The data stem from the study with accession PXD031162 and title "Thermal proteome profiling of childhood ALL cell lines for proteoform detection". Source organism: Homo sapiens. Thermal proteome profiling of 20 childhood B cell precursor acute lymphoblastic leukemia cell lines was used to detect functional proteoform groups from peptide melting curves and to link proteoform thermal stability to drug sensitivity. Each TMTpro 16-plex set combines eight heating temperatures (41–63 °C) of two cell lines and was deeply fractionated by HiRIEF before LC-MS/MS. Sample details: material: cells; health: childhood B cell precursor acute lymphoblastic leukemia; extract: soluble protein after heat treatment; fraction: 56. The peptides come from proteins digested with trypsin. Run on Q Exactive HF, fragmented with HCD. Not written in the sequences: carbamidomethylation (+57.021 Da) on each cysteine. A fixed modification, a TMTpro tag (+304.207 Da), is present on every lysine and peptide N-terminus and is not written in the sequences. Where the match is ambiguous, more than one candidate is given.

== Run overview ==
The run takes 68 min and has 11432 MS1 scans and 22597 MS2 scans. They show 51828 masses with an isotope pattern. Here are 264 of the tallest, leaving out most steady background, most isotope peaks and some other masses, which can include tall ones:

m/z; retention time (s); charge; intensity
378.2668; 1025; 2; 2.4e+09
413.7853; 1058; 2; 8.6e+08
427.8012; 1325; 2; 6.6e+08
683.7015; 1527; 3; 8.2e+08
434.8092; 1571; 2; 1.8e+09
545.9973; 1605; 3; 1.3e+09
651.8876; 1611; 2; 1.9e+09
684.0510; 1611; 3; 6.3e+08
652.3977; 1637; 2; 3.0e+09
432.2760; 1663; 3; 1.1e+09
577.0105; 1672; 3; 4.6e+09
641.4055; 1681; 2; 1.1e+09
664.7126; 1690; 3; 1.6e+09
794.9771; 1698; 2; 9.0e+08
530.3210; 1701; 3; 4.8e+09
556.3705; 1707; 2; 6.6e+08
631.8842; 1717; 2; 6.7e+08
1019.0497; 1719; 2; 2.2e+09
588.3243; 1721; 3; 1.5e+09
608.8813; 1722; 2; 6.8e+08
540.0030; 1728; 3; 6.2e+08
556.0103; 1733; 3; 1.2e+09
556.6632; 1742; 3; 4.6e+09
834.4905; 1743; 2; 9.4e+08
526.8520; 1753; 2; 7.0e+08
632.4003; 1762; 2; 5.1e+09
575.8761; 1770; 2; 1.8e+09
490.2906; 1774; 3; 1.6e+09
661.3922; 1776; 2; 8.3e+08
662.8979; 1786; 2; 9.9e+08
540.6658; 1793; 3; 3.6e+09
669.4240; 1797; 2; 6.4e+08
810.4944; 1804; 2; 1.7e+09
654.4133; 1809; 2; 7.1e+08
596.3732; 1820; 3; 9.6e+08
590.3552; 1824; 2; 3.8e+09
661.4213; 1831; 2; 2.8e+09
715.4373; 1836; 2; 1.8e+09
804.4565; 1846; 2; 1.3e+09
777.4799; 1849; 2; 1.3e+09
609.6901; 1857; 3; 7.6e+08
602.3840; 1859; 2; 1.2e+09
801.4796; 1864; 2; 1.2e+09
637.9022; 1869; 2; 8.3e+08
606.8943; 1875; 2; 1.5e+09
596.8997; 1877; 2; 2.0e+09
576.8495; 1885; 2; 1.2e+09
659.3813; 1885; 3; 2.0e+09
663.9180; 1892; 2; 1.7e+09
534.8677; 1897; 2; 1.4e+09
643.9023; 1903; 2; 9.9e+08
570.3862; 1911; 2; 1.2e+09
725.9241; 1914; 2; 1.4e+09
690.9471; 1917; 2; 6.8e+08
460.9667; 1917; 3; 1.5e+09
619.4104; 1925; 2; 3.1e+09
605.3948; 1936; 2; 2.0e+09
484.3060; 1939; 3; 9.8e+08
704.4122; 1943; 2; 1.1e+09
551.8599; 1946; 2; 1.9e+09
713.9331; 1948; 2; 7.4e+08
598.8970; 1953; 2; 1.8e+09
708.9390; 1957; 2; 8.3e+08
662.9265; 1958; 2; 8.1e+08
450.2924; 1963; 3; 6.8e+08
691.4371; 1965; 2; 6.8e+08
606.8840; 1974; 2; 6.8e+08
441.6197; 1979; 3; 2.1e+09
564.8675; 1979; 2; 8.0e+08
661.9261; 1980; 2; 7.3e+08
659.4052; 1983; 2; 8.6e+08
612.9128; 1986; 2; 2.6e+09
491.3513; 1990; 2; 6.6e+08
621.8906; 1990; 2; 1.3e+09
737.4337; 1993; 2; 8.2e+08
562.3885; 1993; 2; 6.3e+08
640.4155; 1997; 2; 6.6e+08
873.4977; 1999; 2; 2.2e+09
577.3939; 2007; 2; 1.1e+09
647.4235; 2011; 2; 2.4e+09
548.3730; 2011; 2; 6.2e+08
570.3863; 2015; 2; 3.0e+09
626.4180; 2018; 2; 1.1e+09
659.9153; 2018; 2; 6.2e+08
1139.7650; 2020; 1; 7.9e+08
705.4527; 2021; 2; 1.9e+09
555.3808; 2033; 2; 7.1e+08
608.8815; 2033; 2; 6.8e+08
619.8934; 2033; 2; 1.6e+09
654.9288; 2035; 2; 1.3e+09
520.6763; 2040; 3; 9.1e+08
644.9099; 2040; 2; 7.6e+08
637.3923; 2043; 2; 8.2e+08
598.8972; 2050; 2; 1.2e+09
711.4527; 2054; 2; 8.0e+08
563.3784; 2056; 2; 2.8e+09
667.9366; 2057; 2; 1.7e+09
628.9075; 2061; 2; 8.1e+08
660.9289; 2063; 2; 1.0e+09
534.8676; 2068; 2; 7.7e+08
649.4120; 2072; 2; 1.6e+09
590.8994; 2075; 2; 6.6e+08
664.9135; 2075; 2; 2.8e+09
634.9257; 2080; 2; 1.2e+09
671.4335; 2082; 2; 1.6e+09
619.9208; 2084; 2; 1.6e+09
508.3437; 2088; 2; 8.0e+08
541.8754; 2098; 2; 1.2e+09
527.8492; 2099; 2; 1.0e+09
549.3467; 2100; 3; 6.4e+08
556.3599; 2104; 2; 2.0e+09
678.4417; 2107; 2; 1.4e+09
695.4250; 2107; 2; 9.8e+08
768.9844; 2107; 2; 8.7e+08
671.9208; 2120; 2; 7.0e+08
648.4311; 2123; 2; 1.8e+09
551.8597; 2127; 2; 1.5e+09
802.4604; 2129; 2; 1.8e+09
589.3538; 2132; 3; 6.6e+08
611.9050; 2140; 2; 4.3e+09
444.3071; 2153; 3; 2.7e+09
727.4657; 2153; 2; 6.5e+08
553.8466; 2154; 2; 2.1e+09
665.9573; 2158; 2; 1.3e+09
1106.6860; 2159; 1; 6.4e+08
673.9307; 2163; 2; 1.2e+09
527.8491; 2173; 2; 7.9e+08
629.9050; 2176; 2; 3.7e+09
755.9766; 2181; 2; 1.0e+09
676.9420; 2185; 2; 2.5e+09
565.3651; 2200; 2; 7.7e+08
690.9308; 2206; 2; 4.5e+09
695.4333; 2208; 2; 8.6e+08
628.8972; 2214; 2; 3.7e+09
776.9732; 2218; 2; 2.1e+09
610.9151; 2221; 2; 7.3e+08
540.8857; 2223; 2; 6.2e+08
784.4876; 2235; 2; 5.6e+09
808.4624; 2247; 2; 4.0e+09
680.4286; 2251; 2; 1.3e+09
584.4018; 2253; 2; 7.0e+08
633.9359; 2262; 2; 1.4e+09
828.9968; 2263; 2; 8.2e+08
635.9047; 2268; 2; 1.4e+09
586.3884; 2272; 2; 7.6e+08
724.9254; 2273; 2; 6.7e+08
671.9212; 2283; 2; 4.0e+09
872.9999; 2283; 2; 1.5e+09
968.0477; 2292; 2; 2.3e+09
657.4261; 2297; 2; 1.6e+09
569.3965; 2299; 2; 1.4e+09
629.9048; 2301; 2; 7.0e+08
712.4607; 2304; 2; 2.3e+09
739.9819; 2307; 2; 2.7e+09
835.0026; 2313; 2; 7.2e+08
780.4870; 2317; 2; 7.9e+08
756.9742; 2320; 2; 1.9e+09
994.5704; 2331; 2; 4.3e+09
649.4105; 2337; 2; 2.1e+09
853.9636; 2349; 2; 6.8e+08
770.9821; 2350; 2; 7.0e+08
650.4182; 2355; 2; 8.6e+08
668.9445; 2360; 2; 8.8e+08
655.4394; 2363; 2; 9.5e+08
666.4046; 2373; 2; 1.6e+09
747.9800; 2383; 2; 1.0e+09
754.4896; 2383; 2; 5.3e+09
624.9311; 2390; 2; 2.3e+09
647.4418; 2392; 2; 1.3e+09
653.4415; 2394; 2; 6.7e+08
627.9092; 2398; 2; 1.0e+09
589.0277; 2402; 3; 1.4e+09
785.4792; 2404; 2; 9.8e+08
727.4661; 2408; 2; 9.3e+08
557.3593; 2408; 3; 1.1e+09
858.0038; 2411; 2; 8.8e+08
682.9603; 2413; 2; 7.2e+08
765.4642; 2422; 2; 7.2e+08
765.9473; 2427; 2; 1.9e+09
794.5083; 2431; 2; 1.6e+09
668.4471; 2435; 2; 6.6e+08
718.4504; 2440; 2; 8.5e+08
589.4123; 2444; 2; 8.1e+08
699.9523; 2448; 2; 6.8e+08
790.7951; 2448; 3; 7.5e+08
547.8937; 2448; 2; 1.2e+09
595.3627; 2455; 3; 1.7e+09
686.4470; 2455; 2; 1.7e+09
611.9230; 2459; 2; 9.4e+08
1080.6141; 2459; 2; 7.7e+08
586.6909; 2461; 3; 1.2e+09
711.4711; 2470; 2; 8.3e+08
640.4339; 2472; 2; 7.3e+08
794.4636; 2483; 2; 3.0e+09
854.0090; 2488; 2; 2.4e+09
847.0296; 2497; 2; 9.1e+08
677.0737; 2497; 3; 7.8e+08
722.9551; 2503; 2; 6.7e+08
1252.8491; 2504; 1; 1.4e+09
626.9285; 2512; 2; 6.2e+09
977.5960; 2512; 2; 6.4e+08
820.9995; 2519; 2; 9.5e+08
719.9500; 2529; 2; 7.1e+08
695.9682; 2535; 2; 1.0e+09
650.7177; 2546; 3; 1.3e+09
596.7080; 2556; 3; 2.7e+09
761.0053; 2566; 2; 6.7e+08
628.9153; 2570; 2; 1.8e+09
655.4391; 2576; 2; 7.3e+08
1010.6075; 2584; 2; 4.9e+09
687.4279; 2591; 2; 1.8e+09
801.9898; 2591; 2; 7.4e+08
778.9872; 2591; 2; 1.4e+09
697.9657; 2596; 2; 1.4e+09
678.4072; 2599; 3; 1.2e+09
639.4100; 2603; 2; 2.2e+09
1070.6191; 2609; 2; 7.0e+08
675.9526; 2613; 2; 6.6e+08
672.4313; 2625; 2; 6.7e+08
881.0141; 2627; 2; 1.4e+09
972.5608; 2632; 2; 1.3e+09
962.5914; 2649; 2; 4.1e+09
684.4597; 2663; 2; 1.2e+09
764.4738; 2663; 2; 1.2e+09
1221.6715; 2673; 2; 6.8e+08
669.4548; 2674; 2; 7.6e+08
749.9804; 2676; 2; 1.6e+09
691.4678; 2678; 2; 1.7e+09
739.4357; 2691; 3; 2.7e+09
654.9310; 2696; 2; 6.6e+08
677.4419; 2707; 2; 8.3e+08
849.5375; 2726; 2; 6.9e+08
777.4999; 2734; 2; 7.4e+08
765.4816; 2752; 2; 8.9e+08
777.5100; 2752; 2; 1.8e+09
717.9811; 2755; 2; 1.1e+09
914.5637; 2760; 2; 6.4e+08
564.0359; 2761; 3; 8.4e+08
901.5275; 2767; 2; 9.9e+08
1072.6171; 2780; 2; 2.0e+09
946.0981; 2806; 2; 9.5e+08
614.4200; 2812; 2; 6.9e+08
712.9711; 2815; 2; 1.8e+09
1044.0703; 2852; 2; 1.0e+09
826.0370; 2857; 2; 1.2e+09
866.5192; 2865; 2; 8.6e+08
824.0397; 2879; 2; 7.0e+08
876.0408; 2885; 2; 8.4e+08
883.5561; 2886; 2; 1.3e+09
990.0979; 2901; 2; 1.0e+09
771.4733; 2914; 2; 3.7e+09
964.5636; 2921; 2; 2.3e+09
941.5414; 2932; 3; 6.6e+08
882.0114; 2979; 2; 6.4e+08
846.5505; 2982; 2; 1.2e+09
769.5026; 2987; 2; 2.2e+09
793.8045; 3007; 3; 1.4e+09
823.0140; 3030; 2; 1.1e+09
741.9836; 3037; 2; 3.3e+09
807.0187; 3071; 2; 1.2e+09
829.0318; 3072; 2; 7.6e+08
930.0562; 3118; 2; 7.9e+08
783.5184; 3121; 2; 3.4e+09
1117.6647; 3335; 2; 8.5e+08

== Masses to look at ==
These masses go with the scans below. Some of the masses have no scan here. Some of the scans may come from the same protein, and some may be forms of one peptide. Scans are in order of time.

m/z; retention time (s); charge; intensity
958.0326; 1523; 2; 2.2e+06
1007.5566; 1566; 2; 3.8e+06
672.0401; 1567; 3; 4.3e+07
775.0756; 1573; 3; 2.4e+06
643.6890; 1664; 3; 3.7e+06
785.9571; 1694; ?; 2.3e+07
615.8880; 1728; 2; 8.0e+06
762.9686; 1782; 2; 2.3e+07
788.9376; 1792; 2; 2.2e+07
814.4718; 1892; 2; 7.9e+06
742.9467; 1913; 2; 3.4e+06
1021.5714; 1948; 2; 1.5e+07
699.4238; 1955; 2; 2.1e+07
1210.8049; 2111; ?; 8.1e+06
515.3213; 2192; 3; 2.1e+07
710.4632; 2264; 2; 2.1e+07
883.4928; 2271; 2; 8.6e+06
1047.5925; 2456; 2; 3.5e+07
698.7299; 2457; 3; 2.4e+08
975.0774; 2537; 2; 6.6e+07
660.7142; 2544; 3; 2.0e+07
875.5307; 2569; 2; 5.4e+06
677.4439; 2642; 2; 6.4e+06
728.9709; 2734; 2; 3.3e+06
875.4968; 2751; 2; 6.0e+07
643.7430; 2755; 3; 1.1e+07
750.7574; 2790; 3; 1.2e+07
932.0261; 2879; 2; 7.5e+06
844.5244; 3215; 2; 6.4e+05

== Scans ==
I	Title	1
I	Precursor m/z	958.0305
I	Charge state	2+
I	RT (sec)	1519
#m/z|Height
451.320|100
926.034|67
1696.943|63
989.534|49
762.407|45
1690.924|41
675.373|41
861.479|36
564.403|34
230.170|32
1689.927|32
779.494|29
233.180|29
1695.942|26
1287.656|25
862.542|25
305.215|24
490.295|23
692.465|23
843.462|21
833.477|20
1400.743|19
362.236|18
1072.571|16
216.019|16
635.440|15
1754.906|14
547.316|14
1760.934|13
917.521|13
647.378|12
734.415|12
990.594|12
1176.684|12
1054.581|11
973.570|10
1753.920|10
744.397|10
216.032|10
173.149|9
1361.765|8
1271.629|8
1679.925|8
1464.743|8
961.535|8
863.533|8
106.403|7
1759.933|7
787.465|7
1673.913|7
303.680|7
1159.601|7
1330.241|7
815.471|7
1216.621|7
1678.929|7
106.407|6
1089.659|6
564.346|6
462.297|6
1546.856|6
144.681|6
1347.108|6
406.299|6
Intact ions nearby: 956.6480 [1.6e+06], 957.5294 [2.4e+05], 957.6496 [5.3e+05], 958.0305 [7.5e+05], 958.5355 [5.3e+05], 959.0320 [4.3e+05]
Annotation: 451.320 is y1 +K, 564.403 is y2 +I, 635.440 is y3 +A, 692.465 is y4 +G, 779.494 is y5 +S, 1054.581 is y7 +QM(+15.99), 362.236 is b1 +G, 490.295 is b2 +Q, 547.316 is b3 +G, 675.373 is b4 +Q, 762.407 is b5 +S, 861.479 is b6 +V, 989.534 is b7 +Q, 1464.743 is b12, 990.594 is y7-CH4SO, 1089.659 is y8-CH4SO, 1176.684 is y9-CH4SO, 1361.765 is y11-CH4SO, 744.397 is b5-H2O, 843.462 is b6-H2O, 1072.571 is b8-CH4SO, 1159.601 is b9-CH4SO, 1216.621 is b10-CH4SO, 1287.656 is b11-CH4SO, 1400.743 is b12-CH4SO, 462.297 is a2, 647.378 is a4, 734.415 is a5, 833.477 is a6, 961.535 is a7, 926.034 is prec-CH4SO²⁺, 305.215 is intact tag
Top hit: GQGQSVQM(+15.99)SGAIK 99%
Protein: TBC1 domain family member 5 (TBC1D5, Q92609)

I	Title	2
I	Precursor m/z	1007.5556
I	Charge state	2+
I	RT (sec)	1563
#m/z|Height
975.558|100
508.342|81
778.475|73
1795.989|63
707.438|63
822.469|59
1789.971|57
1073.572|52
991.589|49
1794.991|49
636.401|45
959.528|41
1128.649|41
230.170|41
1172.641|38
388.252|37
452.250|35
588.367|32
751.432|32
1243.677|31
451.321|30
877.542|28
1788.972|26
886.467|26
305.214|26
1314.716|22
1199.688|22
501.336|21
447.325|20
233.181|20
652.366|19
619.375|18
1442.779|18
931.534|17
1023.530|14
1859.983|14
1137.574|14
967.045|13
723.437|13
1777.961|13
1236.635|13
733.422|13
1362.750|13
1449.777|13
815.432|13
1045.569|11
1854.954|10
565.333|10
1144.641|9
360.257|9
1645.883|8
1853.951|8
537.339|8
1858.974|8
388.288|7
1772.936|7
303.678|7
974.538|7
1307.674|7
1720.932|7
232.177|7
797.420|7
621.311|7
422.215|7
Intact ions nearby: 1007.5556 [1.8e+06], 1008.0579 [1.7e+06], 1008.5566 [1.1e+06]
Annotation: 451.321 is y1 +K, 508.342 is y2 +G, 636.401 is y3 +Q, 707.438 is y4 +A, 778.475 is y5 +A, 877.542 is y6 +V, 991.589 is y7 +N, 1128.649 is y8 +H, 1199.688 is y9 +A, 1362.750 is y10 +Y, 1449.777 is y11 +S, 452.250 is b1 +M(+15.99), 565.333 is b2 +I, 652.366 is b3 +S, 815.432 is b4 +Y, 886.467 is b5 +A, 1023.530 is b6 +H, 1137.574 is b7 +N, 1236.635 is b8 +V, 1307.674 is b9 +A, 619.375 is y3-NH3, 501.336 is b2-CH4SO, 588.367 is b3-CH4SO, 751.432 is b4-CH4SO, 797.420 is b4-H2O, 822.469 is b5-CH4SO, 959.528 is b6-CH4SO, 1073.572 is b7-CH4SO, 1172.641 is b8-CH4SO, 1243.677 is b9-CH4SO, 1314.716 is b10-CH4SO, 1442.779 is b11-CH4SO, 537.339 is a2, 975.558 is prec-CH4SO²⁺, 422.215 is AHNV internal, 305.214 is intact tag
Top hit: M(+15.99)ISYAHNVAAQGK 99%
Protein: Rab GDP dissociation inhibitor alpha (GDI1, P31150)

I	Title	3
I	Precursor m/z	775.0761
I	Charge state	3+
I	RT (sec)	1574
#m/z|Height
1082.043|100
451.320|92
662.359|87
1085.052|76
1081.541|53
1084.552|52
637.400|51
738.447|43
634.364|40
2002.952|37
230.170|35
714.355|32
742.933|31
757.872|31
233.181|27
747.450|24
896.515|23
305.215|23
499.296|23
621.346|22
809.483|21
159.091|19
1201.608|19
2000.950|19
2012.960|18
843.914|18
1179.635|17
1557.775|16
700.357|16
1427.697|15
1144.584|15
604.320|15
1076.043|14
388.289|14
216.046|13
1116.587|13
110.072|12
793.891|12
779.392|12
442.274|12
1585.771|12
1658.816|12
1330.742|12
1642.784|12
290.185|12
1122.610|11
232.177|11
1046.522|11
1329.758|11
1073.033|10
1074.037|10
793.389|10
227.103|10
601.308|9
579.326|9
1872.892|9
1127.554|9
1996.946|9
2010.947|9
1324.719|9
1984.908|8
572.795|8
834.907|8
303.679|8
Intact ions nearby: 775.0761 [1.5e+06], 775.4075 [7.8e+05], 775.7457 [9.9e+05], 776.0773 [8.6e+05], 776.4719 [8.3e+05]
Annotation: 451.320 is y1 +K, 637.400 is y2 +W, 738.447 is y3 +T, 809.483 is y4 +A, 896.515 is y5 +S, 1122.610 is y7 +PE, 1179.635 is y8 +G, 621.346 is b2 +CR, 1144.584 is b8, 572.795 is b8²⁺, 1201.608 is b9 +G, 601.308 is b9²⁺, 1427.697 is b11 +PE, 714.355 is b11²⁺, 757.872 is b12²⁺ +S, 1585.771 is b13 +A, 793.389 is b13²⁺, 843.914 is b14²⁺ +T, 1872.892 is b15 +W, 604.320 is b2-NH3, 1127.554 is b8-NH3, 834.907 is b14-H2O²⁺, 1116.587 is a8, 1557.775 is a13, 159.091 is imm. W, 305.215 is intact tag, 793.891 is b13²⁺+i
Top hit: CRPGPGSQGPESATWK 99%
Protein: Capping protein, Arp2/3 and myosin-I linker protein 2 (CARMIL2, Q6F5E8)

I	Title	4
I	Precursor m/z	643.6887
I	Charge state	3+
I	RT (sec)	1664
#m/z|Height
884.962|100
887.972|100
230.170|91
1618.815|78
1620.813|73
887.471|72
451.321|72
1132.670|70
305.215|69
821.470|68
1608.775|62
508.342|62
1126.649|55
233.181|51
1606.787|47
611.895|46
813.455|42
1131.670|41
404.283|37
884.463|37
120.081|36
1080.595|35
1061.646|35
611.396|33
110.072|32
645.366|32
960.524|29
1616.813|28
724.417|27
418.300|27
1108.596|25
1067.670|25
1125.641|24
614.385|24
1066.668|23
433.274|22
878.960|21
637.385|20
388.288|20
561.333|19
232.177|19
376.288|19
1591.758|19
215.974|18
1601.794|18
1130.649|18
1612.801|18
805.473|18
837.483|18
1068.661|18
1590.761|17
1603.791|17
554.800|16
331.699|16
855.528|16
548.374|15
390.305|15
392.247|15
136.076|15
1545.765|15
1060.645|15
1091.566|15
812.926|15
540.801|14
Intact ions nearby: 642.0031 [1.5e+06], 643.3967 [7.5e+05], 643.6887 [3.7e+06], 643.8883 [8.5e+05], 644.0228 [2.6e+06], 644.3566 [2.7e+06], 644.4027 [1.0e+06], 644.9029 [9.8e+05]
Annotation: 451.321 is y1 +K, 508.342 is y2 +G, 637.385 is y3 +E, 724.417 is y4 +S, 821.470 is y5 +P, 392.247 is b1 +S, 331.699 is b3²⁺ +NR, 1108.596 is b7, 554.800 is b7²⁺, 645.366 is b3-NH3, 813.455 is b5-NH3, 960.524 is b6-NH3, 1091.566 is b7-NH3, 1080.595 is a7, 120.081 is imm. F, 305.215 is intact tag
Top hit: SNRPAFMPSEGK 99%
Protein: Alpha-actinin-4 (ACTN4, O43707) (or a close relative)

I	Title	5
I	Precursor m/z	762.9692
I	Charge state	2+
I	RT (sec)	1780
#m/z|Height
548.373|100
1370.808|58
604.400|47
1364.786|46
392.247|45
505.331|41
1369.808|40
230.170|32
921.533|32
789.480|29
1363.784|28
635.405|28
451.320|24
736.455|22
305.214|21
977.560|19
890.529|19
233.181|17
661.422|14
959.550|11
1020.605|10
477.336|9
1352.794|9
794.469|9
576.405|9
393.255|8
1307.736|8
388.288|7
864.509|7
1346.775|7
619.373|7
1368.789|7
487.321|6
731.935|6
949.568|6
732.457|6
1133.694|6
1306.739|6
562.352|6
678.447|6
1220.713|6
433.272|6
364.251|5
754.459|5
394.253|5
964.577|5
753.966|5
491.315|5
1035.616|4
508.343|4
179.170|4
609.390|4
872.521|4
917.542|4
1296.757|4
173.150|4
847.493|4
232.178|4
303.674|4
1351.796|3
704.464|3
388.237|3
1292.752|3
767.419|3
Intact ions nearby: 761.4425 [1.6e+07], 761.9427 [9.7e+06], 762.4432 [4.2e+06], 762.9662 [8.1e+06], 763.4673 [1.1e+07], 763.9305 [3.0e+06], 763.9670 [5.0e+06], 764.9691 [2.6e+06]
Annotation: 451.320 is y1 +K, 548.373 is y2 +P, 635.405 is y3 +S, 736.455 is y4 +T, 864.509 is y5 +Q, 921.533 is y6 +G, 1020.605 is y7 +V, 1133.694 is y8 +L, 392.247 is b1 +S, 505.331 is b2 +L, 604.400 is b3 +V, 661.422 is b4 +G, 789.480 is b5 +Q, 890.529 is b6 +T, 977.560 is b7 +S, 847.493 is y5-NH3, 487.321 is b2-H2O, 872.521 is b6-H2O, 959.550 is b7-H2O, 364.251 is a1, 477.336 is a2, 576.405 is a3, 949.568 is a7, 753.966 is prec-H2O²⁺, 754.459 is prec-NH3²⁺, 305.214 is intact tag
Top hit: SLVGQTSPK 99%
Protein: Nucleolar protein 58 (NOP58, Q9Y2X3)

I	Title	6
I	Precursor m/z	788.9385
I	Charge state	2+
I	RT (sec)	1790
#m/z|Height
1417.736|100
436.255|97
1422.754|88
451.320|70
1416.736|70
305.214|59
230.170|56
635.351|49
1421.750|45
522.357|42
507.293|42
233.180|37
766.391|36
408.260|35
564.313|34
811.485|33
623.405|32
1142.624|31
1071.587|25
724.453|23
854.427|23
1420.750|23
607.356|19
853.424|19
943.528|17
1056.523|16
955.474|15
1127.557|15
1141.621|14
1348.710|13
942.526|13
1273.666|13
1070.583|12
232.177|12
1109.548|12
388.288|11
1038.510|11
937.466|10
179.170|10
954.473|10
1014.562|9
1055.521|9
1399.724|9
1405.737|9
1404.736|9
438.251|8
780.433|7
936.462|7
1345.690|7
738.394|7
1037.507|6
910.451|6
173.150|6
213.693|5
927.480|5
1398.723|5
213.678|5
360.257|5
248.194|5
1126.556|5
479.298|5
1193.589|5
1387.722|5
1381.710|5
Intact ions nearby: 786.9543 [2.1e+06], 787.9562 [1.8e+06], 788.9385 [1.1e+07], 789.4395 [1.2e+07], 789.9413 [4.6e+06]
Annotation: 451.320 is y1 +K, 522.357 is y2 +A, 623.405 is y3 +T, 724.453 is y4 +T, 811.485 is y5 +S, 942.526 is y6 +M, 1070.583 is y8 +GA, 1141.621 is y9 +A, 436.255 is b1 +M, 507.293 is b2 +A, 564.313 is b3 +G, 635.351 is b4 +A, 766.391 is b5 +M, 853.424 is b6 +S, 954.473 is b7 +T, 1055.521 is b8 +T, 1126.556 is b9 +A, 936.462 is b7-H2O, 1037.507 is b8-H2O, 408.260 is a1, 479.298 is a2, 607.356 is a4, 738.394 is a5, 780.433 is prec-NH3²⁺, 305.214 is intact tag
Top hit: MAGAMSTTAK 99%
Protein: Charged multivesicular body protein 2b (CHMP2B, Q9UQN3)

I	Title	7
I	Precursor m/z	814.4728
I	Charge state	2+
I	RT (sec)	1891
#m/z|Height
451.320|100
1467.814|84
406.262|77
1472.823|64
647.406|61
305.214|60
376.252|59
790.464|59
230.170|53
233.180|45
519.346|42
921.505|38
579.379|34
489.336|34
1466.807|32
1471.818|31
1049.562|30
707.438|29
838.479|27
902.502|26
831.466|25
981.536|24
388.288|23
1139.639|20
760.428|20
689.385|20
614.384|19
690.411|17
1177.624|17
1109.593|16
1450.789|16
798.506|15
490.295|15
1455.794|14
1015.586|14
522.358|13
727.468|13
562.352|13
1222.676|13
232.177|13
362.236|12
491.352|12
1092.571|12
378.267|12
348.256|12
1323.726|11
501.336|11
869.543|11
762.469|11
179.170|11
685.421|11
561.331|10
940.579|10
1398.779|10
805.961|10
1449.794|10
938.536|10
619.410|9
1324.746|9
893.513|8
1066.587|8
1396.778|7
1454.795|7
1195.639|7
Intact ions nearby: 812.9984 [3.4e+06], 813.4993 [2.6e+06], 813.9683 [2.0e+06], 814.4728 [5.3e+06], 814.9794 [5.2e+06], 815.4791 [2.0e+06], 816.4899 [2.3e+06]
Annotation: 451.320 is y1 +K, 579.379 is y2 +Q, 707.438 is y3 +Q, 838.479 is y4 +M, 981.536 is y5 +E(+14.02), 1109.593 is y6 +Q, 1222.676 is y7 +I, 406.262 is b1 +T, 519.346 is b2 +I, 647.406 is b3 +Q, 790.464 is b4 +E(+14.02), 921.505 is b5 +M, 1049.562 is b6 +Q, 1177.624 is b7 +Q, 562.352 is y2-NH3, 690.411 is y3-NH3, 1092.571 is y6-NH3, 501.336 is b2-H2O, 378.267 is a1, 491.352 is a2, 619.410 is a3, 762.469 is a4, 893.513 is a5, 805.961 is prec-NH3²⁺, 305.214 is intact tag
Top hit: TIQE(+14.02)MQQK 90%
Protein: Alpha-actinin-4 (ACTN4, O43707)

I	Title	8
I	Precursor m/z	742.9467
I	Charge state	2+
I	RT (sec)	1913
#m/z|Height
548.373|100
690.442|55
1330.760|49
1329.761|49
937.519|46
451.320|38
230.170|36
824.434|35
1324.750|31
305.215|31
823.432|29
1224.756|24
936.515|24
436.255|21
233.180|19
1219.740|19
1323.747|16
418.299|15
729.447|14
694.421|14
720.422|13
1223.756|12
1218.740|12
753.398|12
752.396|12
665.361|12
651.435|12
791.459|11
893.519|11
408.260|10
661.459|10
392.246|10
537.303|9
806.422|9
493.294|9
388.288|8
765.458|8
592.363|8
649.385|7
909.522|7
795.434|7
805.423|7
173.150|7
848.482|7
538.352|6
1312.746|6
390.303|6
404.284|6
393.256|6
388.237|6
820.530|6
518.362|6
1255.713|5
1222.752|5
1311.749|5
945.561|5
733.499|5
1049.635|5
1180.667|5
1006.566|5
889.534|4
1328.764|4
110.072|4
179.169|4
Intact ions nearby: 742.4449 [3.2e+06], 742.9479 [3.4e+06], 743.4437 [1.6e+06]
Annotation: 451.320 is y1 +K, 694.421 is y3 +GW, 765.458 is y4 +A, 893.519 is y6 +GA, 392.246 is b1 +S, 493.294 is b2 +T, 592.363 is b3 +V, 649.385 is b4 +G, 720.422 is b5 +A, 791.459 is b6 +A, 848.482 is b7 +G, 305.215 is intact tag
Top hit: STVGAAGWK 90%
Protein: Deoxyuridine 5'-triphosphate nucleotidohydrolase, mitochondrial (DUT, P33316)

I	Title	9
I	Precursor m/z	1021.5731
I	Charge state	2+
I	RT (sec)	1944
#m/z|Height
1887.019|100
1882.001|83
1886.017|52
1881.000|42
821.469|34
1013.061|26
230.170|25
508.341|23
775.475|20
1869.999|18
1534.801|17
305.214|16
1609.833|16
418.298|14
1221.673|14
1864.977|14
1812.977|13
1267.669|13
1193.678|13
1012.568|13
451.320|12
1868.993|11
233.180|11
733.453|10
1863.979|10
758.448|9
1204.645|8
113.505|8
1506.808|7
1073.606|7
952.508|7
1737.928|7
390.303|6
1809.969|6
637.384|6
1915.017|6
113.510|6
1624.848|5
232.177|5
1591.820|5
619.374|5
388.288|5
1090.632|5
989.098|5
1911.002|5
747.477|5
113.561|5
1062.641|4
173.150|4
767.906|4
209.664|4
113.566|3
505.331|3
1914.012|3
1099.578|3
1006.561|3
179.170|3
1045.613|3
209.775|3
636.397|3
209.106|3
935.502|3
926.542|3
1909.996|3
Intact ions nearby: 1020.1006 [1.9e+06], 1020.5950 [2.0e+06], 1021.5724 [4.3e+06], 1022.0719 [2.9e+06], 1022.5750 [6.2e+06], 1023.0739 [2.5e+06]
Relative to scan 4, the neutral mass is about 113.09 Da heavier. Shared peaks include that scan's y1, y2, y3 and y5. Shifted by that mass: scan 4's b1 to 505.331 (b2 here), b7 to 1221.673 (b8 here).
Annotation: 451.320 is y1 +K, 508.341 is y2 +G, 637.384 is y3 +E, 821.469 is y5 +PS, 952.508 is y6 +M, 1099.578 is y7 +F, 1267.669 is y9 +PA, 1624.848 is y12 +SNR, 418.298 is b1 +L, 505.331 is b2 +S, 619.374 is b3 +N, 775.475 is b4 +R, 1090.632 is b7 +PAF, 1221.673 is b8 +M, 1534.801 is b11 +PSE, 767.906 is b11²⁺, 1591.820 is b12 +G, 758.448 is b4-NH3, 926.542 is b6-NH3, 1073.606 is b7-NH3, 1204.645 is b8-NH3, 390.303 is a1, 747.477 is a4, 1062.641 is a7, 1193.678 is a8, 1506.808 is a11, 1012.568 is prec-H2O²⁺, 1013.061 is prec-NH3²⁺, 305.214 is intact tag
Top hit: LSNRPAFMPSEGK 70%; or ISNRPAFMPSEGK 25%
Protein: Alpha-actinin-4 (ACTN4, O43707) (or a close relative)

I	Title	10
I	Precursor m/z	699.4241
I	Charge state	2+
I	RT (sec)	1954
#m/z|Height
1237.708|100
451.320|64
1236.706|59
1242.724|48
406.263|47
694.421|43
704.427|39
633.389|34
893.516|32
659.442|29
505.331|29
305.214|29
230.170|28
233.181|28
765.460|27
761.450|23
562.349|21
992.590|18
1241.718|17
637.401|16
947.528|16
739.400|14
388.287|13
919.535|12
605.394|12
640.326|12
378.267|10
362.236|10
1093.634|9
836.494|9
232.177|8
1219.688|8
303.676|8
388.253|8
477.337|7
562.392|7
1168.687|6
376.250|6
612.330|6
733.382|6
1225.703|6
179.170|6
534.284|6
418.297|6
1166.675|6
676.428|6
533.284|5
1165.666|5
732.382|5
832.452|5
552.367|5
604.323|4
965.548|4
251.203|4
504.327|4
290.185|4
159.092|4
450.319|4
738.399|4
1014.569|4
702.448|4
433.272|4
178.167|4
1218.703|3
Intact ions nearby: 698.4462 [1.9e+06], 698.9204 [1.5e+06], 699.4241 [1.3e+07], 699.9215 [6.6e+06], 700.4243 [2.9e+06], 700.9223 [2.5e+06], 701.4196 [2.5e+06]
Relative to scan 8, the neutral mass is about 87.05 Da lighter. The peaks in common include scan 8's y1, y3, y4 and y6. Moved by the same mass: that scan's b3 to 505.331 (b2 here), b4 to 562.349 (b3 here), b5 to 633.389 (b4 here), b6 to 704.427 (b5 here), b7 to 761.450 (b6 here).
Annotation: 451.320 is y1 +K, 637.401 is y2 +W, 694.421 is y3 +G, 765.460 is y4 +A, 836.494 is y5 +A, 893.516 is y6 +G, 992.590 is y7 +V, 406.263 is b1 +T, 505.331 is b2 +V, 562.349 is b3 +G, 633.389 is b4 +A, 704.427 is b5 +A, 761.450 is b6 +G, 947.528 is b7 +W, 378.267 is a1, 477.337 is a2, 605.394 is a4, 676.428 is a5, 919.535 is a7, 159.092 is imm. W, 305.214 is intact tag
Top hit: TVGAAGWK 99%
Protein: Deoxyuridine 5'-triphosphate nucleotidohydrolase, mitochondrial (DUT, P33316)

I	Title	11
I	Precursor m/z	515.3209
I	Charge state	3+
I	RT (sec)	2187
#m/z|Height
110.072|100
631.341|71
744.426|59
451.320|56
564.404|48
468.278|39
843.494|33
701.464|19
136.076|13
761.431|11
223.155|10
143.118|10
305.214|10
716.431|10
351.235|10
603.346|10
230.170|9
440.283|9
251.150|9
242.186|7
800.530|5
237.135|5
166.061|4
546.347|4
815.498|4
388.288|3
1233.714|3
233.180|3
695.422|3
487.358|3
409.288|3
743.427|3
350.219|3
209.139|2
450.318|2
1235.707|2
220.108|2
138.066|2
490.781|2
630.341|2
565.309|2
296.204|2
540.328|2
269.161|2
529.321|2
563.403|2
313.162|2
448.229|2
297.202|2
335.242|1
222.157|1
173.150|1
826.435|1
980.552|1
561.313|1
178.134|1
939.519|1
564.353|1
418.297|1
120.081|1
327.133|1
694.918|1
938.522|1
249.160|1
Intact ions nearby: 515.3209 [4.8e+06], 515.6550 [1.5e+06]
Annotation: 451.320 is y1 +K, 564.404 is y2 +L, 701.464 is y3 +H, 351.235 is y3²⁺, 800.530 is y4 +V, 468.278 is b1 +Y, 631.341 is b2 +Y, 744.426 is b3 +I, 843.494 is b4 +V, 980.552 is b5 +H, 490.781 is b5²⁺, 440.283 is a1, 603.346 is a2, 716.431 is a3, 815.498 is a4, 209.139 is VH-CO internal, 223.155 is HL-CO internal, 237.135 is VH internal, 251.150 is HL internal, 350.219 is IVH internal, 110.072 is imm. H, 136.076 is imm. Y, 305.214 is intact tag
Top hit: YYIVHLK 99%
Protein: Dual specificity tyrosine-phosphorylation-regulated kinase 1A (DYRK1A, Q13627) (or a close relative)

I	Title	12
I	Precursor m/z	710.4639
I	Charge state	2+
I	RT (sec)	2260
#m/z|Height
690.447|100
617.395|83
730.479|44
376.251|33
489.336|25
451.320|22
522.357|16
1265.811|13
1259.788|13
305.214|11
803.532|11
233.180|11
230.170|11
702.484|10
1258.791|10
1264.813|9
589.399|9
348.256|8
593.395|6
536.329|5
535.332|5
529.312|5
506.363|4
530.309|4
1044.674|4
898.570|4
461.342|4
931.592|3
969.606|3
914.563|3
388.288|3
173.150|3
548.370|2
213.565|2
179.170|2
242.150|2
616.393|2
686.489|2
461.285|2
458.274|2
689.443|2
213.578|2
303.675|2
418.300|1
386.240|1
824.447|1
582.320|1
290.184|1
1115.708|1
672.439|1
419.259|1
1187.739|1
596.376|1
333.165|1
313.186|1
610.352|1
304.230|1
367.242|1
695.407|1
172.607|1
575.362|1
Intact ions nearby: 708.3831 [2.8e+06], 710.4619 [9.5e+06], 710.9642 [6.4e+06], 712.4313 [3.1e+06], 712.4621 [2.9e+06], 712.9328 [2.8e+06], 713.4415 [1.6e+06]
Annotation: 451.320 is y1 +K, 522.357 is y2 +A, 593.395 is y3 +A, 690.447 is y4 +P, 803.532 is y5 +I, 931.592 is y6 +Q, 1044.674 is y7 +L, 376.251 is b1 +A, 489.336 is b2 +L, 617.395 is b3 +Q, 730.479 is b4 +I, 898.570 is b6 +PA, 969.606 is b7 +A, 672.439 is y4-H2O, 914.563 is y6-NH3, 348.256 is a1, 461.342 is a2, 589.399 is a3, 702.484 is a4, 242.150 is LQ internal, 305.214 is intact tag
Top hit: ALQIPAAK 99%
Protein: Ras GTPase-activating-like protein IQGAP1 (IQGAP1, P46940)

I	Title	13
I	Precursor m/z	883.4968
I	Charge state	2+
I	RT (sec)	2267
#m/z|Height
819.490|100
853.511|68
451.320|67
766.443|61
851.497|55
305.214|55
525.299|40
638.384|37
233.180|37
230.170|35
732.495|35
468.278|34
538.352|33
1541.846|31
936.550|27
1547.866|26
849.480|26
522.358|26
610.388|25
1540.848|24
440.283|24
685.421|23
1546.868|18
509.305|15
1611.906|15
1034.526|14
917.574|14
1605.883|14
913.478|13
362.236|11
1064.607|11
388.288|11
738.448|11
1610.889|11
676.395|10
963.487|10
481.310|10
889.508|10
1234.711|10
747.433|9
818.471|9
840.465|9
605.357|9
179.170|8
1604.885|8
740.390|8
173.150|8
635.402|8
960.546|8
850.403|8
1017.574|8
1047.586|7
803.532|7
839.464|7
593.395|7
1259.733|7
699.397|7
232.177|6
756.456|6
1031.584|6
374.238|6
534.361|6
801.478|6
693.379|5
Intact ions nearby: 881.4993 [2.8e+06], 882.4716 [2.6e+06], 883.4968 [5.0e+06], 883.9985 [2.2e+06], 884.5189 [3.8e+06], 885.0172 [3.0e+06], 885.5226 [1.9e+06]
Annotation: 451.320 is y1 +K, 538.352 is y2 +S, 685.421 is y3 +F, 756.456 is y4 +A, 853.511 is y5 +P, 468.278 is b1 +Y, 525.299 is b2 +G, 638.384 is b3 +I, 766.443 is b4 +Q, 913.478 is b5 +M(+15.99), 738.448 is y4-H2O, 936.550 is y6-CH4SO, 1064.607 is y7-CH4SO, 1234.711 is y9-CH4SO, 849.480 is b5-CH4SO, 1017.574 is b7-CH4SO, 440.283 is a1, 610.388 is a3, 851.497 is prec-CH4SO²⁺, 305.214 is intact tag
Top hit: YGIQM(+15.99)PAFSK 99%
Protein: Ras GTPase-activating-like protein IQGAP1 (IQGAP1, P46940)

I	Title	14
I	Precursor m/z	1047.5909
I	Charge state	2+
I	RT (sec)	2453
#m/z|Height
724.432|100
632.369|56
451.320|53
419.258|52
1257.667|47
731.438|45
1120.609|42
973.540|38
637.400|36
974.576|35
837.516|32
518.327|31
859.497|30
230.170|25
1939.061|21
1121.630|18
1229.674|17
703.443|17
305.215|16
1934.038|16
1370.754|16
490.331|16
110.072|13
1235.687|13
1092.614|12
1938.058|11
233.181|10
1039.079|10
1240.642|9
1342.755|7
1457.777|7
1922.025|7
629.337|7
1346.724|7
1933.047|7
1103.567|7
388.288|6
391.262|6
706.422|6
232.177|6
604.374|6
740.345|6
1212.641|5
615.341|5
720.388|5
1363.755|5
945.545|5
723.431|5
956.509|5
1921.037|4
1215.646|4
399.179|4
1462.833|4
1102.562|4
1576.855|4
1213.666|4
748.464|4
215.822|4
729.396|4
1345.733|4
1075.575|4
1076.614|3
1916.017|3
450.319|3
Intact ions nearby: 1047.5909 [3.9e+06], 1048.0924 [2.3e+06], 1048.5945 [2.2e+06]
Annotation: 451.320 is y1 +K, 637.400 is y2 +W, 724.432 is y3 +S, 837.516 is y4 +I, 974.576 is y5 +H, 1235.687 is y7 +NF, 1363.755 is y8 +Q, 1576.855 is y10 +NV, 419.258 is b1 +N, 518.327 is b2 +V, 632.369 is b3 +N, 731.438 is b4 +V, 859.497 is b5 +Q, 973.540 is b6 +N, 1120.609 is b7 +F, 1257.667 is b8 +H, 629.337 is b8²⁺, 1370.754 is b9 +I, 1457.777 is b10 +S, 729.396 is b10²⁺, 706.422 is y3-H2O, 1345.733 is y8-H2O, 1346.724 is y8-NH3, 615.341 is b3-NH3, 956.509 is b6-NH3, 1240.642 is b8-NH3, 720.388 is b10-H2O²⁺, 391.262 is a1, 490.331 is a2, 604.374 is a3, 703.443 is a4, 945.545 is a6, 1092.614 is a7, 1229.674 is a8, 1342.755 is a9, 1039.079 is prec-NH3²⁺, 399.179 is NFH internal, 110.072 is imm. H, 305.215 is intact tag
Top hit: NVNVQNFHISWK 99%
Protein: Alpha-actinin-4 (ACTN4, O43707)

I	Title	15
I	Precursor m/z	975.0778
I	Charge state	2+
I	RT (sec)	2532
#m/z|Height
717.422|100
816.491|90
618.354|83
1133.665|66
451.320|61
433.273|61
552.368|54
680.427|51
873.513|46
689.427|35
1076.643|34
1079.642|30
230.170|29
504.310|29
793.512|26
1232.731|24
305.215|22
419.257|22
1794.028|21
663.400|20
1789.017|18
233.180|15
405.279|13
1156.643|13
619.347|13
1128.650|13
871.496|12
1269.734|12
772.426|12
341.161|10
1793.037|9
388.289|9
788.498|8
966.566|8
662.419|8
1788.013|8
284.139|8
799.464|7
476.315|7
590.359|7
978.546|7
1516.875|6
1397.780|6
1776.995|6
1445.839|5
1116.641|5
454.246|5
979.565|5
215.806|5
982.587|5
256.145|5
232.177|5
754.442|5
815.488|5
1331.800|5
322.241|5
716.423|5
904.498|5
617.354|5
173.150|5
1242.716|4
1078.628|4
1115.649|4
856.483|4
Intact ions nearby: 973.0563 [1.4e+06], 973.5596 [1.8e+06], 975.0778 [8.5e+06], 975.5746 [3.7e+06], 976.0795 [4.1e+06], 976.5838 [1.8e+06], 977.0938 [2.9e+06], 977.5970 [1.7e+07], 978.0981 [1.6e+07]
Annotation: 451.320 is y1 +K, 552.368 is y2 +T, 680.427 is y3 +Q, 793.512 is y4 +I, 1076.643 is y6 +PW, 1133.665 is y7 +G, 1232.731 is y8 +V, 1331.800 is y9 +V, 1445.839 is y10 +N, 1516.875 is y11 +A, 433.273 is b1 +Q, 504.310 is b2 +A, 618.354 is b3 +N, 717.422 is b4 +V, 816.491 is b5 +V, 873.513 is b6 +G, 1156.643 is b8 +PW, 1269.734 is b9 +I, 1397.780 is b10 +Q, 662.419 is y3-H2O, 663.400 is y3-NH3, 1115.649 is y7-H2O, 1116.641 is y7-NH3, 799.464 is b5-NH3, 856.483 is b6-NH3, 405.279 is a1, 476.315 is a2, 590.359 is a3, 689.427 is a4, 788.498 is a5, 1128.650 is a8, 966.566 is prec-NH3²⁺, 256.145 is PW-CO internal, 284.139 is PW internal, 341.161 is GPW internal, 454.246 is GPWI internal, 305.215 is intact tag
Top hit: QANVVGPWIQTK 99%
Protein: Alpha-actinin-4 (ACTN4, O43707)

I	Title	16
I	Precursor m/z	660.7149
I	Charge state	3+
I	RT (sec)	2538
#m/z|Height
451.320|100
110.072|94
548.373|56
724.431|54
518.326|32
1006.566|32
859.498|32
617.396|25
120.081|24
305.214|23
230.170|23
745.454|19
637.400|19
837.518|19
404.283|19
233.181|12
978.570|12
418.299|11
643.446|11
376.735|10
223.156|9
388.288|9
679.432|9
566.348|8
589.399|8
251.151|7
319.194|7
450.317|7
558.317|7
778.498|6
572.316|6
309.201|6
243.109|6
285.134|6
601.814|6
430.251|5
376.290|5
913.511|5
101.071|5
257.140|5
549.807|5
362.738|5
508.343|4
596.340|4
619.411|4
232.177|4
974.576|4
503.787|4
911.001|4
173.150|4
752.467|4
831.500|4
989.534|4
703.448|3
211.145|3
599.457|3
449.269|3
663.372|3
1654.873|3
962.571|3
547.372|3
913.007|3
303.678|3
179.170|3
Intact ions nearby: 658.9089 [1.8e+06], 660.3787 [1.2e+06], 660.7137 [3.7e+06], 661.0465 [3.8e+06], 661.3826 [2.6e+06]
Against scan 14, the neutral mass is about 114.04 Da lighter. Shared peaks include scan 14's y1, y2, y3, y4 and y5. Shifted by that mass: scan 14's b2 to 404.283 (b1 here), b3 to 518.326 (b2 here), b4 to 617.396 (b3 here), b5 to 745.454 (b4 here), b6 to 859.498 (b5 here).
Annotation: 451.320 is y1 +K, 637.400 is y2 +W, 724.431 is y3 +S, 837.518 is y4 +I, 974.576 is y5 +H, 404.283 is b1 +V, 518.326 is b2 +N, 617.396 is b3 +V, 745.454 is b4 +Q, 859.498 is b5 +N, 1006.566 is b6 +F, 572.316 is b7²⁺ +H, 989.534 is b6-NH3, 663.372 is b9-H2O²⁺, 376.290 is a1, 589.399 is a3, 831.500 is a5, 978.570 is a6, 223.156 is HI-CO internal, 243.109 is QN internal, 251.151 is HI internal, 257.140 is FH-CO internal, 285.134 is FH internal, 101.071 is imm. Q, 110.072 is imm. H, 120.081 is imm. F, 305.214 is intact tag
Top hit: VNVQNFHISWK 99%
Protein: Alpha-actinin-4 (ACTN4, O43707)

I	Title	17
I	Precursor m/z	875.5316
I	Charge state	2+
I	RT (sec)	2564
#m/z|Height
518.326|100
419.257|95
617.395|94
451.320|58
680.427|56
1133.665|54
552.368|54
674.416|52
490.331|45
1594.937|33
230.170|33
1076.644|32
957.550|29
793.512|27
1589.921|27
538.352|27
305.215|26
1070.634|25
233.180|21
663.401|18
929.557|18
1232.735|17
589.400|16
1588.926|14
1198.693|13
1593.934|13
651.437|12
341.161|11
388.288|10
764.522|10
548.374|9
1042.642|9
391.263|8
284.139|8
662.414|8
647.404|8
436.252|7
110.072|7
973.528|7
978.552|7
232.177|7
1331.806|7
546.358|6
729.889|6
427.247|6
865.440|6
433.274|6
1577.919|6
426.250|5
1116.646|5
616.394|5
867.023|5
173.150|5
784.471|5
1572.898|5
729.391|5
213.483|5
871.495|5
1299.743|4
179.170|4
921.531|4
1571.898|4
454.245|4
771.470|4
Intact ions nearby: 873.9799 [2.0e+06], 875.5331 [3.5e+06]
Against scan 15, this peptide measures about 199.09 Da lighter. The peaks in common include that scan's y1, y2, y3, y4, y6, y7, y8 and y9. Shifted by that mass: scan 15's b3 to 419.257 (b1 here), b4 to 518.326 (b2 here), b5 to 617.395 (b3 here), b6 to 674.416 (b4 here), b8 to 957.550 (b6 here).
Annotation: 451.320 is y1 +K, 552.368 is y2 +T, 680.427 is y3 +Q, 793.512 is y4 +I, 1076.644 is y6 +PW, 1133.665 is y7 +G, 1232.735 is y8 +V, 1331.806 is y9 +V, 419.257 is b1 +N, 518.326 is b2 +V, 617.395 is b3 +V, 674.416 is b4 +G, 771.470 is b5 +P, 957.550 is b6 +W, 1070.634 is b7 +I, 1198.693 is b8 +Q, 1299.743 is b9 +T, 662.414 is y3-H2O, 663.401 is y3-NH3, 1116.646 is y7-NH3, 391.263 is a1, 490.331 is a2, 589.400 is a3, 929.557 is a6, 1042.642 is a7, 867.023 is prec-NH3²⁺, 284.139 is PW internal, 341.161 is GPW internal, 454.245 is GPWI internal, 305.215 is intact tag
Top hit: NVVGPWIQTK 99%
Protein: Alpha-actinin-4 (ACTN4, O43707)

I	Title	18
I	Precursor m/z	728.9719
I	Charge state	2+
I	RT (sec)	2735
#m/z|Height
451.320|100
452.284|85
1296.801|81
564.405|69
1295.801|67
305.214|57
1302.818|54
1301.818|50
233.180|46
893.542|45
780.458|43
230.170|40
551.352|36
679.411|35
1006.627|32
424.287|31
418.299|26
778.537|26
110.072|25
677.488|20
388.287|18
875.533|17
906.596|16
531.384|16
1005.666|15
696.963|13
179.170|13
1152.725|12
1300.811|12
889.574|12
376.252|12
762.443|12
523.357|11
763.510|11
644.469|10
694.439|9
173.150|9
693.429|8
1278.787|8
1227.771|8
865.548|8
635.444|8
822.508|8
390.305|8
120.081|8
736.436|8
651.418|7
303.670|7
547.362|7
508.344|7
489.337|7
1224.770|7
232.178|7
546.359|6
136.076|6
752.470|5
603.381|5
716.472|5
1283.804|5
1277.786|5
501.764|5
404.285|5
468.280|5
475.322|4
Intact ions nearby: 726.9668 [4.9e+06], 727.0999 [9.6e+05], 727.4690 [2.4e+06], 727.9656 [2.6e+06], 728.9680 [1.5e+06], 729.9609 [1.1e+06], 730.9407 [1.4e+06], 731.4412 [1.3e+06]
Annotation: 451.320 is y1 +K, 564.405 is y2 +L, 635.444 is y3 +A, 418.299 is b1 +L, 531.384 is b2 +L, 694.439 is b3 +Y, 822.508 is b4 +Q, 893.542 is b5 +A, 1006.627 is b6 +L, 875.533 is b5-H2O, 390.305 is a1, 865.548 is a5, 136.076 is imm. Y, 305.214 is intact tag
Top hit: LLYQALK 90%
Protein: Chromatin-remodeling ATPase INO80 (INO80, Q9ULG1)

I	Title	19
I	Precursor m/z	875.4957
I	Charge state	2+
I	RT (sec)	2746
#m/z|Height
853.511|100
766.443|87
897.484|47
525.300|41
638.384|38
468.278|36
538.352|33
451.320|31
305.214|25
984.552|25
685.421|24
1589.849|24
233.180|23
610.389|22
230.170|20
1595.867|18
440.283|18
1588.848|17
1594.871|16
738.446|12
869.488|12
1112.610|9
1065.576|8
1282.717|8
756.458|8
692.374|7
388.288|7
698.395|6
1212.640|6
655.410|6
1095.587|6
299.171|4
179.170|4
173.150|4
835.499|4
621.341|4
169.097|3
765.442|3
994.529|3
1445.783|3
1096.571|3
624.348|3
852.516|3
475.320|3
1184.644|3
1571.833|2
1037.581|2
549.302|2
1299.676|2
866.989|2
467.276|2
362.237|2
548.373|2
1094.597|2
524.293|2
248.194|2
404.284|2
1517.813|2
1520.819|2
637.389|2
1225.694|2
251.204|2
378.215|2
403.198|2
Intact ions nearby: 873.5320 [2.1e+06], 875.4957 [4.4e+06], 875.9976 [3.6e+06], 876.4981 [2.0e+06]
Against scan 13, this peptide measures about 16.00 Da lighter. The peaks in common include scan 13's b2, b3, b4, y1, y2, y3, y4 and y5. Moved by the same mass: scan 13's b5 to 897.484.
Annotation: 451.320 is y1 +K, 538.352 is y2 +S, 685.421 is y3 +F, 756.458 is y4 +A, 853.511 is y5 +P, 984.552 is y6 +M, 1112.610 is y7 +Q, 1225.694 is y8 +I, 1282.717 is y9 +G, 468.278 is b1 +Y, 525.300 is b2 +G, 638.384 is b3 +I, 766.443 is b4 +Q, 897.484 is b5 +M, 994.529 is b6 +P, 1065.576 is b7 +A, 1212.640 is b8 +F, 1299.676 is b9 +S, 738.446 is y4-H2O, 835.499 is y5-H2O, 1094.597 is y7-H2O, 1095.587 is y7-NH3, 440.283 is a1, 610.389 is a3, 869.488 is a5, 1037.581 is a7, 1184.644 is a8, 866.989 is prec-NH3²⁺, 169.097 is PA internal, 299.171 is GIQ internal, 403.198 is PAFS internal, 305.214 is intact tag
Top hit: YGIQMPAFSK 99%
Protein: Ras GTPase-activating-like protein IQGAP1 (IQGAP1, P46940)

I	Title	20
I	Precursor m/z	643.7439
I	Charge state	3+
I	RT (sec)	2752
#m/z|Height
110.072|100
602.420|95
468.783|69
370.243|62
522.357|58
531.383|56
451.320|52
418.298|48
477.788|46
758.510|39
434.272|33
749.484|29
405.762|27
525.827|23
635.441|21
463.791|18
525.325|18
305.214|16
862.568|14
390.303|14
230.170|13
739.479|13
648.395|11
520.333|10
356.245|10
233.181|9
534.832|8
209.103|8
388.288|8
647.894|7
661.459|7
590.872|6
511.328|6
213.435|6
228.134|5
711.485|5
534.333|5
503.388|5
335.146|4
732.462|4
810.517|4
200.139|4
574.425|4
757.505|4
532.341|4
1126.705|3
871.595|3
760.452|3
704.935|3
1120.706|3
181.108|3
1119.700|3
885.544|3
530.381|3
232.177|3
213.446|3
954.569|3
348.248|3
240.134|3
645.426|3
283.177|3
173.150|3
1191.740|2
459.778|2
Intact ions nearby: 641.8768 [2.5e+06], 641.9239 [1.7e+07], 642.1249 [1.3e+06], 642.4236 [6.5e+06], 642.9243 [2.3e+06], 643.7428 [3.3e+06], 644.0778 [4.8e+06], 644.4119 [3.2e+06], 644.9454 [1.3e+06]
Annotation: 451.320 is y1 +K, 522.357 is y2 +A, 635.441 is y3 +L, 749.484 is y4 +N, 862.568 is y5 +L, 1119.700 is y8 +GSL, 418.298 is b1 +L, 531.383 is b2 +I, 602.420 is b3 +A, 739.479 is b4 +H, 370.243 is b4²⁺, 810.517 is b5 +A, 405.762 is b5²⁺, 434.272 is b6²⁺ +G, 954.569 is b7 +S, 477.788 is b7²⁺, 534.333 is b8²⁺ +L, 590.872 is b9²⁺ +L, 647.894 is b10²⁺ +N, 732.462 is y4-NH3, 468.783 is b7-H2O²⁺, 525.325 is b8-H2O²⁺, 390.303 is a1, 503.388 is a2, 574.425 is a3, 711.485 is a4, 181.108 is AH-CO internal, 200.139 is LN-CO internal, 209.103 is AH internal, 228.134 is LN internal, 110.072 is imm. H, 305.214 is intact tag, 525.827 is b8-H2O²⁺+i, 648.395 is b10²⁺+i, 1120.706 is y8+i
Top hit: LIAHAGSLLNLAK 99%
Protein: Nucleolar protein 58 (NOP58, Q9Y2X3)

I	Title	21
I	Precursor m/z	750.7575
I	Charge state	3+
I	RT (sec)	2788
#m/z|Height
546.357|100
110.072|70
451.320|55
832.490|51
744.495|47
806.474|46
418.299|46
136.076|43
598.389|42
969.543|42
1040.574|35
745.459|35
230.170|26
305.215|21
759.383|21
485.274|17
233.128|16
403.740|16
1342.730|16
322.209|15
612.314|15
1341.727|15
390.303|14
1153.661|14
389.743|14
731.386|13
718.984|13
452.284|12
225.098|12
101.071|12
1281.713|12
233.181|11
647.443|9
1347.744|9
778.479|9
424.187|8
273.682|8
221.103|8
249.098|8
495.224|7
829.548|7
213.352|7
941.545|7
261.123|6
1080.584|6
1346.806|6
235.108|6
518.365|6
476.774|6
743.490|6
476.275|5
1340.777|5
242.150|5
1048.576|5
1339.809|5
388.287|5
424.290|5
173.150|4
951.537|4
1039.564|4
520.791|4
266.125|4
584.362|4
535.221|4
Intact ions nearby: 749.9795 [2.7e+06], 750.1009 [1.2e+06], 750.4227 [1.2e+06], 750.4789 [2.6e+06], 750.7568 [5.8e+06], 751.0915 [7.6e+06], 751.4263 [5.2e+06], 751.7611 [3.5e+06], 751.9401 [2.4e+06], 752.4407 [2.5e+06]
Annotation: 451.320 is y1 +K, 598.389 is y2 +F, 745.459 is y3 +F, 832.490 is y4 +S, 485.274 is y5²⁺ +H, 418.299 is b1 +I, 546.357 is b2 +Q, 806.474 is b4 +PY, 969.543 is b5 +Y, 1040.574 is b6 +A, 1153.661 is b7 +L, 1281.713 is b8 +Q, 476.275 is y5-H2O²⁺, 1080.584 is y6-NH3, 390.303 is a1, 518.365 is a2, 778.479 is a4, 941.545 is a5, 225.098 is HS internal, 233.128 is PY-CO internal, 235.108 is YA internal, 242.150 is LQ internal, 261.123 is PY internal, 266.125 is QH internal, 424.187 is PYY internal, 495.224 is PYYA internal, 101.071 is imm. Q, 110.072 is imm. H, 136.076 is imm. Y, 305.215 is intact tag, 476.774 is y5-H2O²⁺+i
Top hit: IQPYYALQHSFFK 99%
Protein: Dual specificity tyrosine-phosphorylation-regulated kinase 1A (DYRK1A, Q13627)

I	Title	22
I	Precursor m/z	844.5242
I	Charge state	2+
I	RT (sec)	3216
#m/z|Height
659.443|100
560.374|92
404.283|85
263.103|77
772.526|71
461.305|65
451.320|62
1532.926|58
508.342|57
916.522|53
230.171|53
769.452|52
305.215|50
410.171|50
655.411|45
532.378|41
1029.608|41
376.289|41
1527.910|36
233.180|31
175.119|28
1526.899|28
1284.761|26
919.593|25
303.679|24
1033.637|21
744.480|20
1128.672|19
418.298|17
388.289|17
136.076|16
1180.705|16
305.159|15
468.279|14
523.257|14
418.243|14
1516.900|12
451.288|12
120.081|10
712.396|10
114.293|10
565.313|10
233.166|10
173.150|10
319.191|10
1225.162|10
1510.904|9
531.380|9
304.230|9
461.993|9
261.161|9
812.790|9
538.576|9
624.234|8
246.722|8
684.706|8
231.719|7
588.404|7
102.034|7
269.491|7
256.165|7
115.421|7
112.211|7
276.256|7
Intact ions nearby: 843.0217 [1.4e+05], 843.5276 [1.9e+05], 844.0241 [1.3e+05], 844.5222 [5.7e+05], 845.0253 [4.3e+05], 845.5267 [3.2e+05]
Annotation: 451.320 is y1 +K, 508.342 is y2 +G, 655.411 is y3 +F, 769.452 is y4 +N, 916.522 is y5 +F, 1029.608 is y6 +L, 1128.672 is y7 +V, 1284.761 is y9 +GV, 404.283 is b1 +V, 461.305 is b2 +G, 560.374 is b3 +V, 659.443 is b4 +V, 772.526 is b5 +L, 919.593 is b6 +F, 1033.637 is b7 +N, 1180.705 is b8 +F, 376.289 is a1, 532.378 is a3, 233.166 is LF-CO internal, 256.165 is GVV internal, 261.161 is LF internal, 120.081 is imm. F, 305.215 is intact tag
Top hit: VGVVLFNFGK 99%
Protein: Deoxyuridine 5'-triphosphate nucleotidohydrolase, mitochondrial (DUT, P33316)

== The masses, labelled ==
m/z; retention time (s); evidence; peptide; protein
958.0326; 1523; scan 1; GQGQSVQM(+15.99)SGAIK; TBC1D5
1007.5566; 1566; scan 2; M(+15.99)ISYAHNVAAQGK; GDI1
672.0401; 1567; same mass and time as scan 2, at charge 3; M(+15.99)ISYAHNVAAQGK; GDI1
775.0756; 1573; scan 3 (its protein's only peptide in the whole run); CRPGPGSQGPESATWK; CARMIL2 (rests on one peptide)
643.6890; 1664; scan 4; SNRPAFMPSEGK; ACTN4 (or a close relative)
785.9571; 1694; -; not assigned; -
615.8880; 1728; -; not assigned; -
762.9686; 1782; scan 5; SLVGQTSPK; NOP58
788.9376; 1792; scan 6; MAGAMSTTAK; CHMP2B
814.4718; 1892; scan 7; TIQE(+14.02)MQQK; ACTN4
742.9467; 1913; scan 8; STVGAAGWK; DUT
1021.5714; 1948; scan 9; LSNRPAFMPSEGK (I or L uncertain); ACTN4 (or a close relative)
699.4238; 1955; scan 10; TVGAAGWK; DUT
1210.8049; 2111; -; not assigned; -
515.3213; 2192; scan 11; YYIVHLK; DYRK1A (or a close relative)
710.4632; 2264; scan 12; ALQIPAAK; IQGAP1
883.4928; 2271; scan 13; YGIQM(+15.99)PAFSK; IQGAP1
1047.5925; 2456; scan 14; NVNVQNFHISWK; ACTN4
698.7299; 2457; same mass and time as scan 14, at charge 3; NVNVQNFHISWK; ACTN4
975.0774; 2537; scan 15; QANVVGPWIQTK; ACTN4
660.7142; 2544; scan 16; VNVQNFHISWK; ACTN4
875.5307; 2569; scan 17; NVVGPWIQTK; ACTN4
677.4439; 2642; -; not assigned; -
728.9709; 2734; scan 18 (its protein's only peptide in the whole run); LLYQALK; INO80 (rests on one peptide)
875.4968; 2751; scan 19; YGIQMPAFSK; IQGAP1
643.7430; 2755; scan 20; LIAHAGSLLNLAK; NOP58
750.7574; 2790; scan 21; IQPYYALQHSFFK; DYRK1A
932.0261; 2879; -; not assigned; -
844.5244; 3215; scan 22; VGVVLFNFGK; DUT

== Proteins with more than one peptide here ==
- Scans 4, 7, 9, 14, 15, 16 and 17: 7 peptides of Alpha-actinin-4 (ACTN4, O43707). These scans cover residues 182-193, 324-331, 366-378 and 657-668 of its 911 residues. 2 of the peptides could also come from a close relative.
- Scans 5 and 20: 2 peptides of Nucleolar protein 58 (NOP58, Q9Y2X3). These scans cover residues 298-310 and 345-353 of its 529 residues.
- Scans 8, 10 and 22: 3 peptides of Deoxyuridine 5'-triphosphate nucleotidohydrolase, mitochondrial (DUT, P33316). These scans cover residues 71-79 and 197-206 of its 252 residues.
- Scans 11 and 21: 2 peptides of Dual specificity tyrosine-phosphorylation-regulated kinase 1A (DYRK1A, Q13627). These scans cover residues 219-225 and 468-480 of its 763 residues. 1 of the peptides could also come from a close relative.
- Scans 12, 13 and 19: 2 peptides of Ras GTPase-activating-like protein IQGAP1 (IQGAP1, P46940). These scans cover residues 192-201 and 560-567 of its 1657 residues.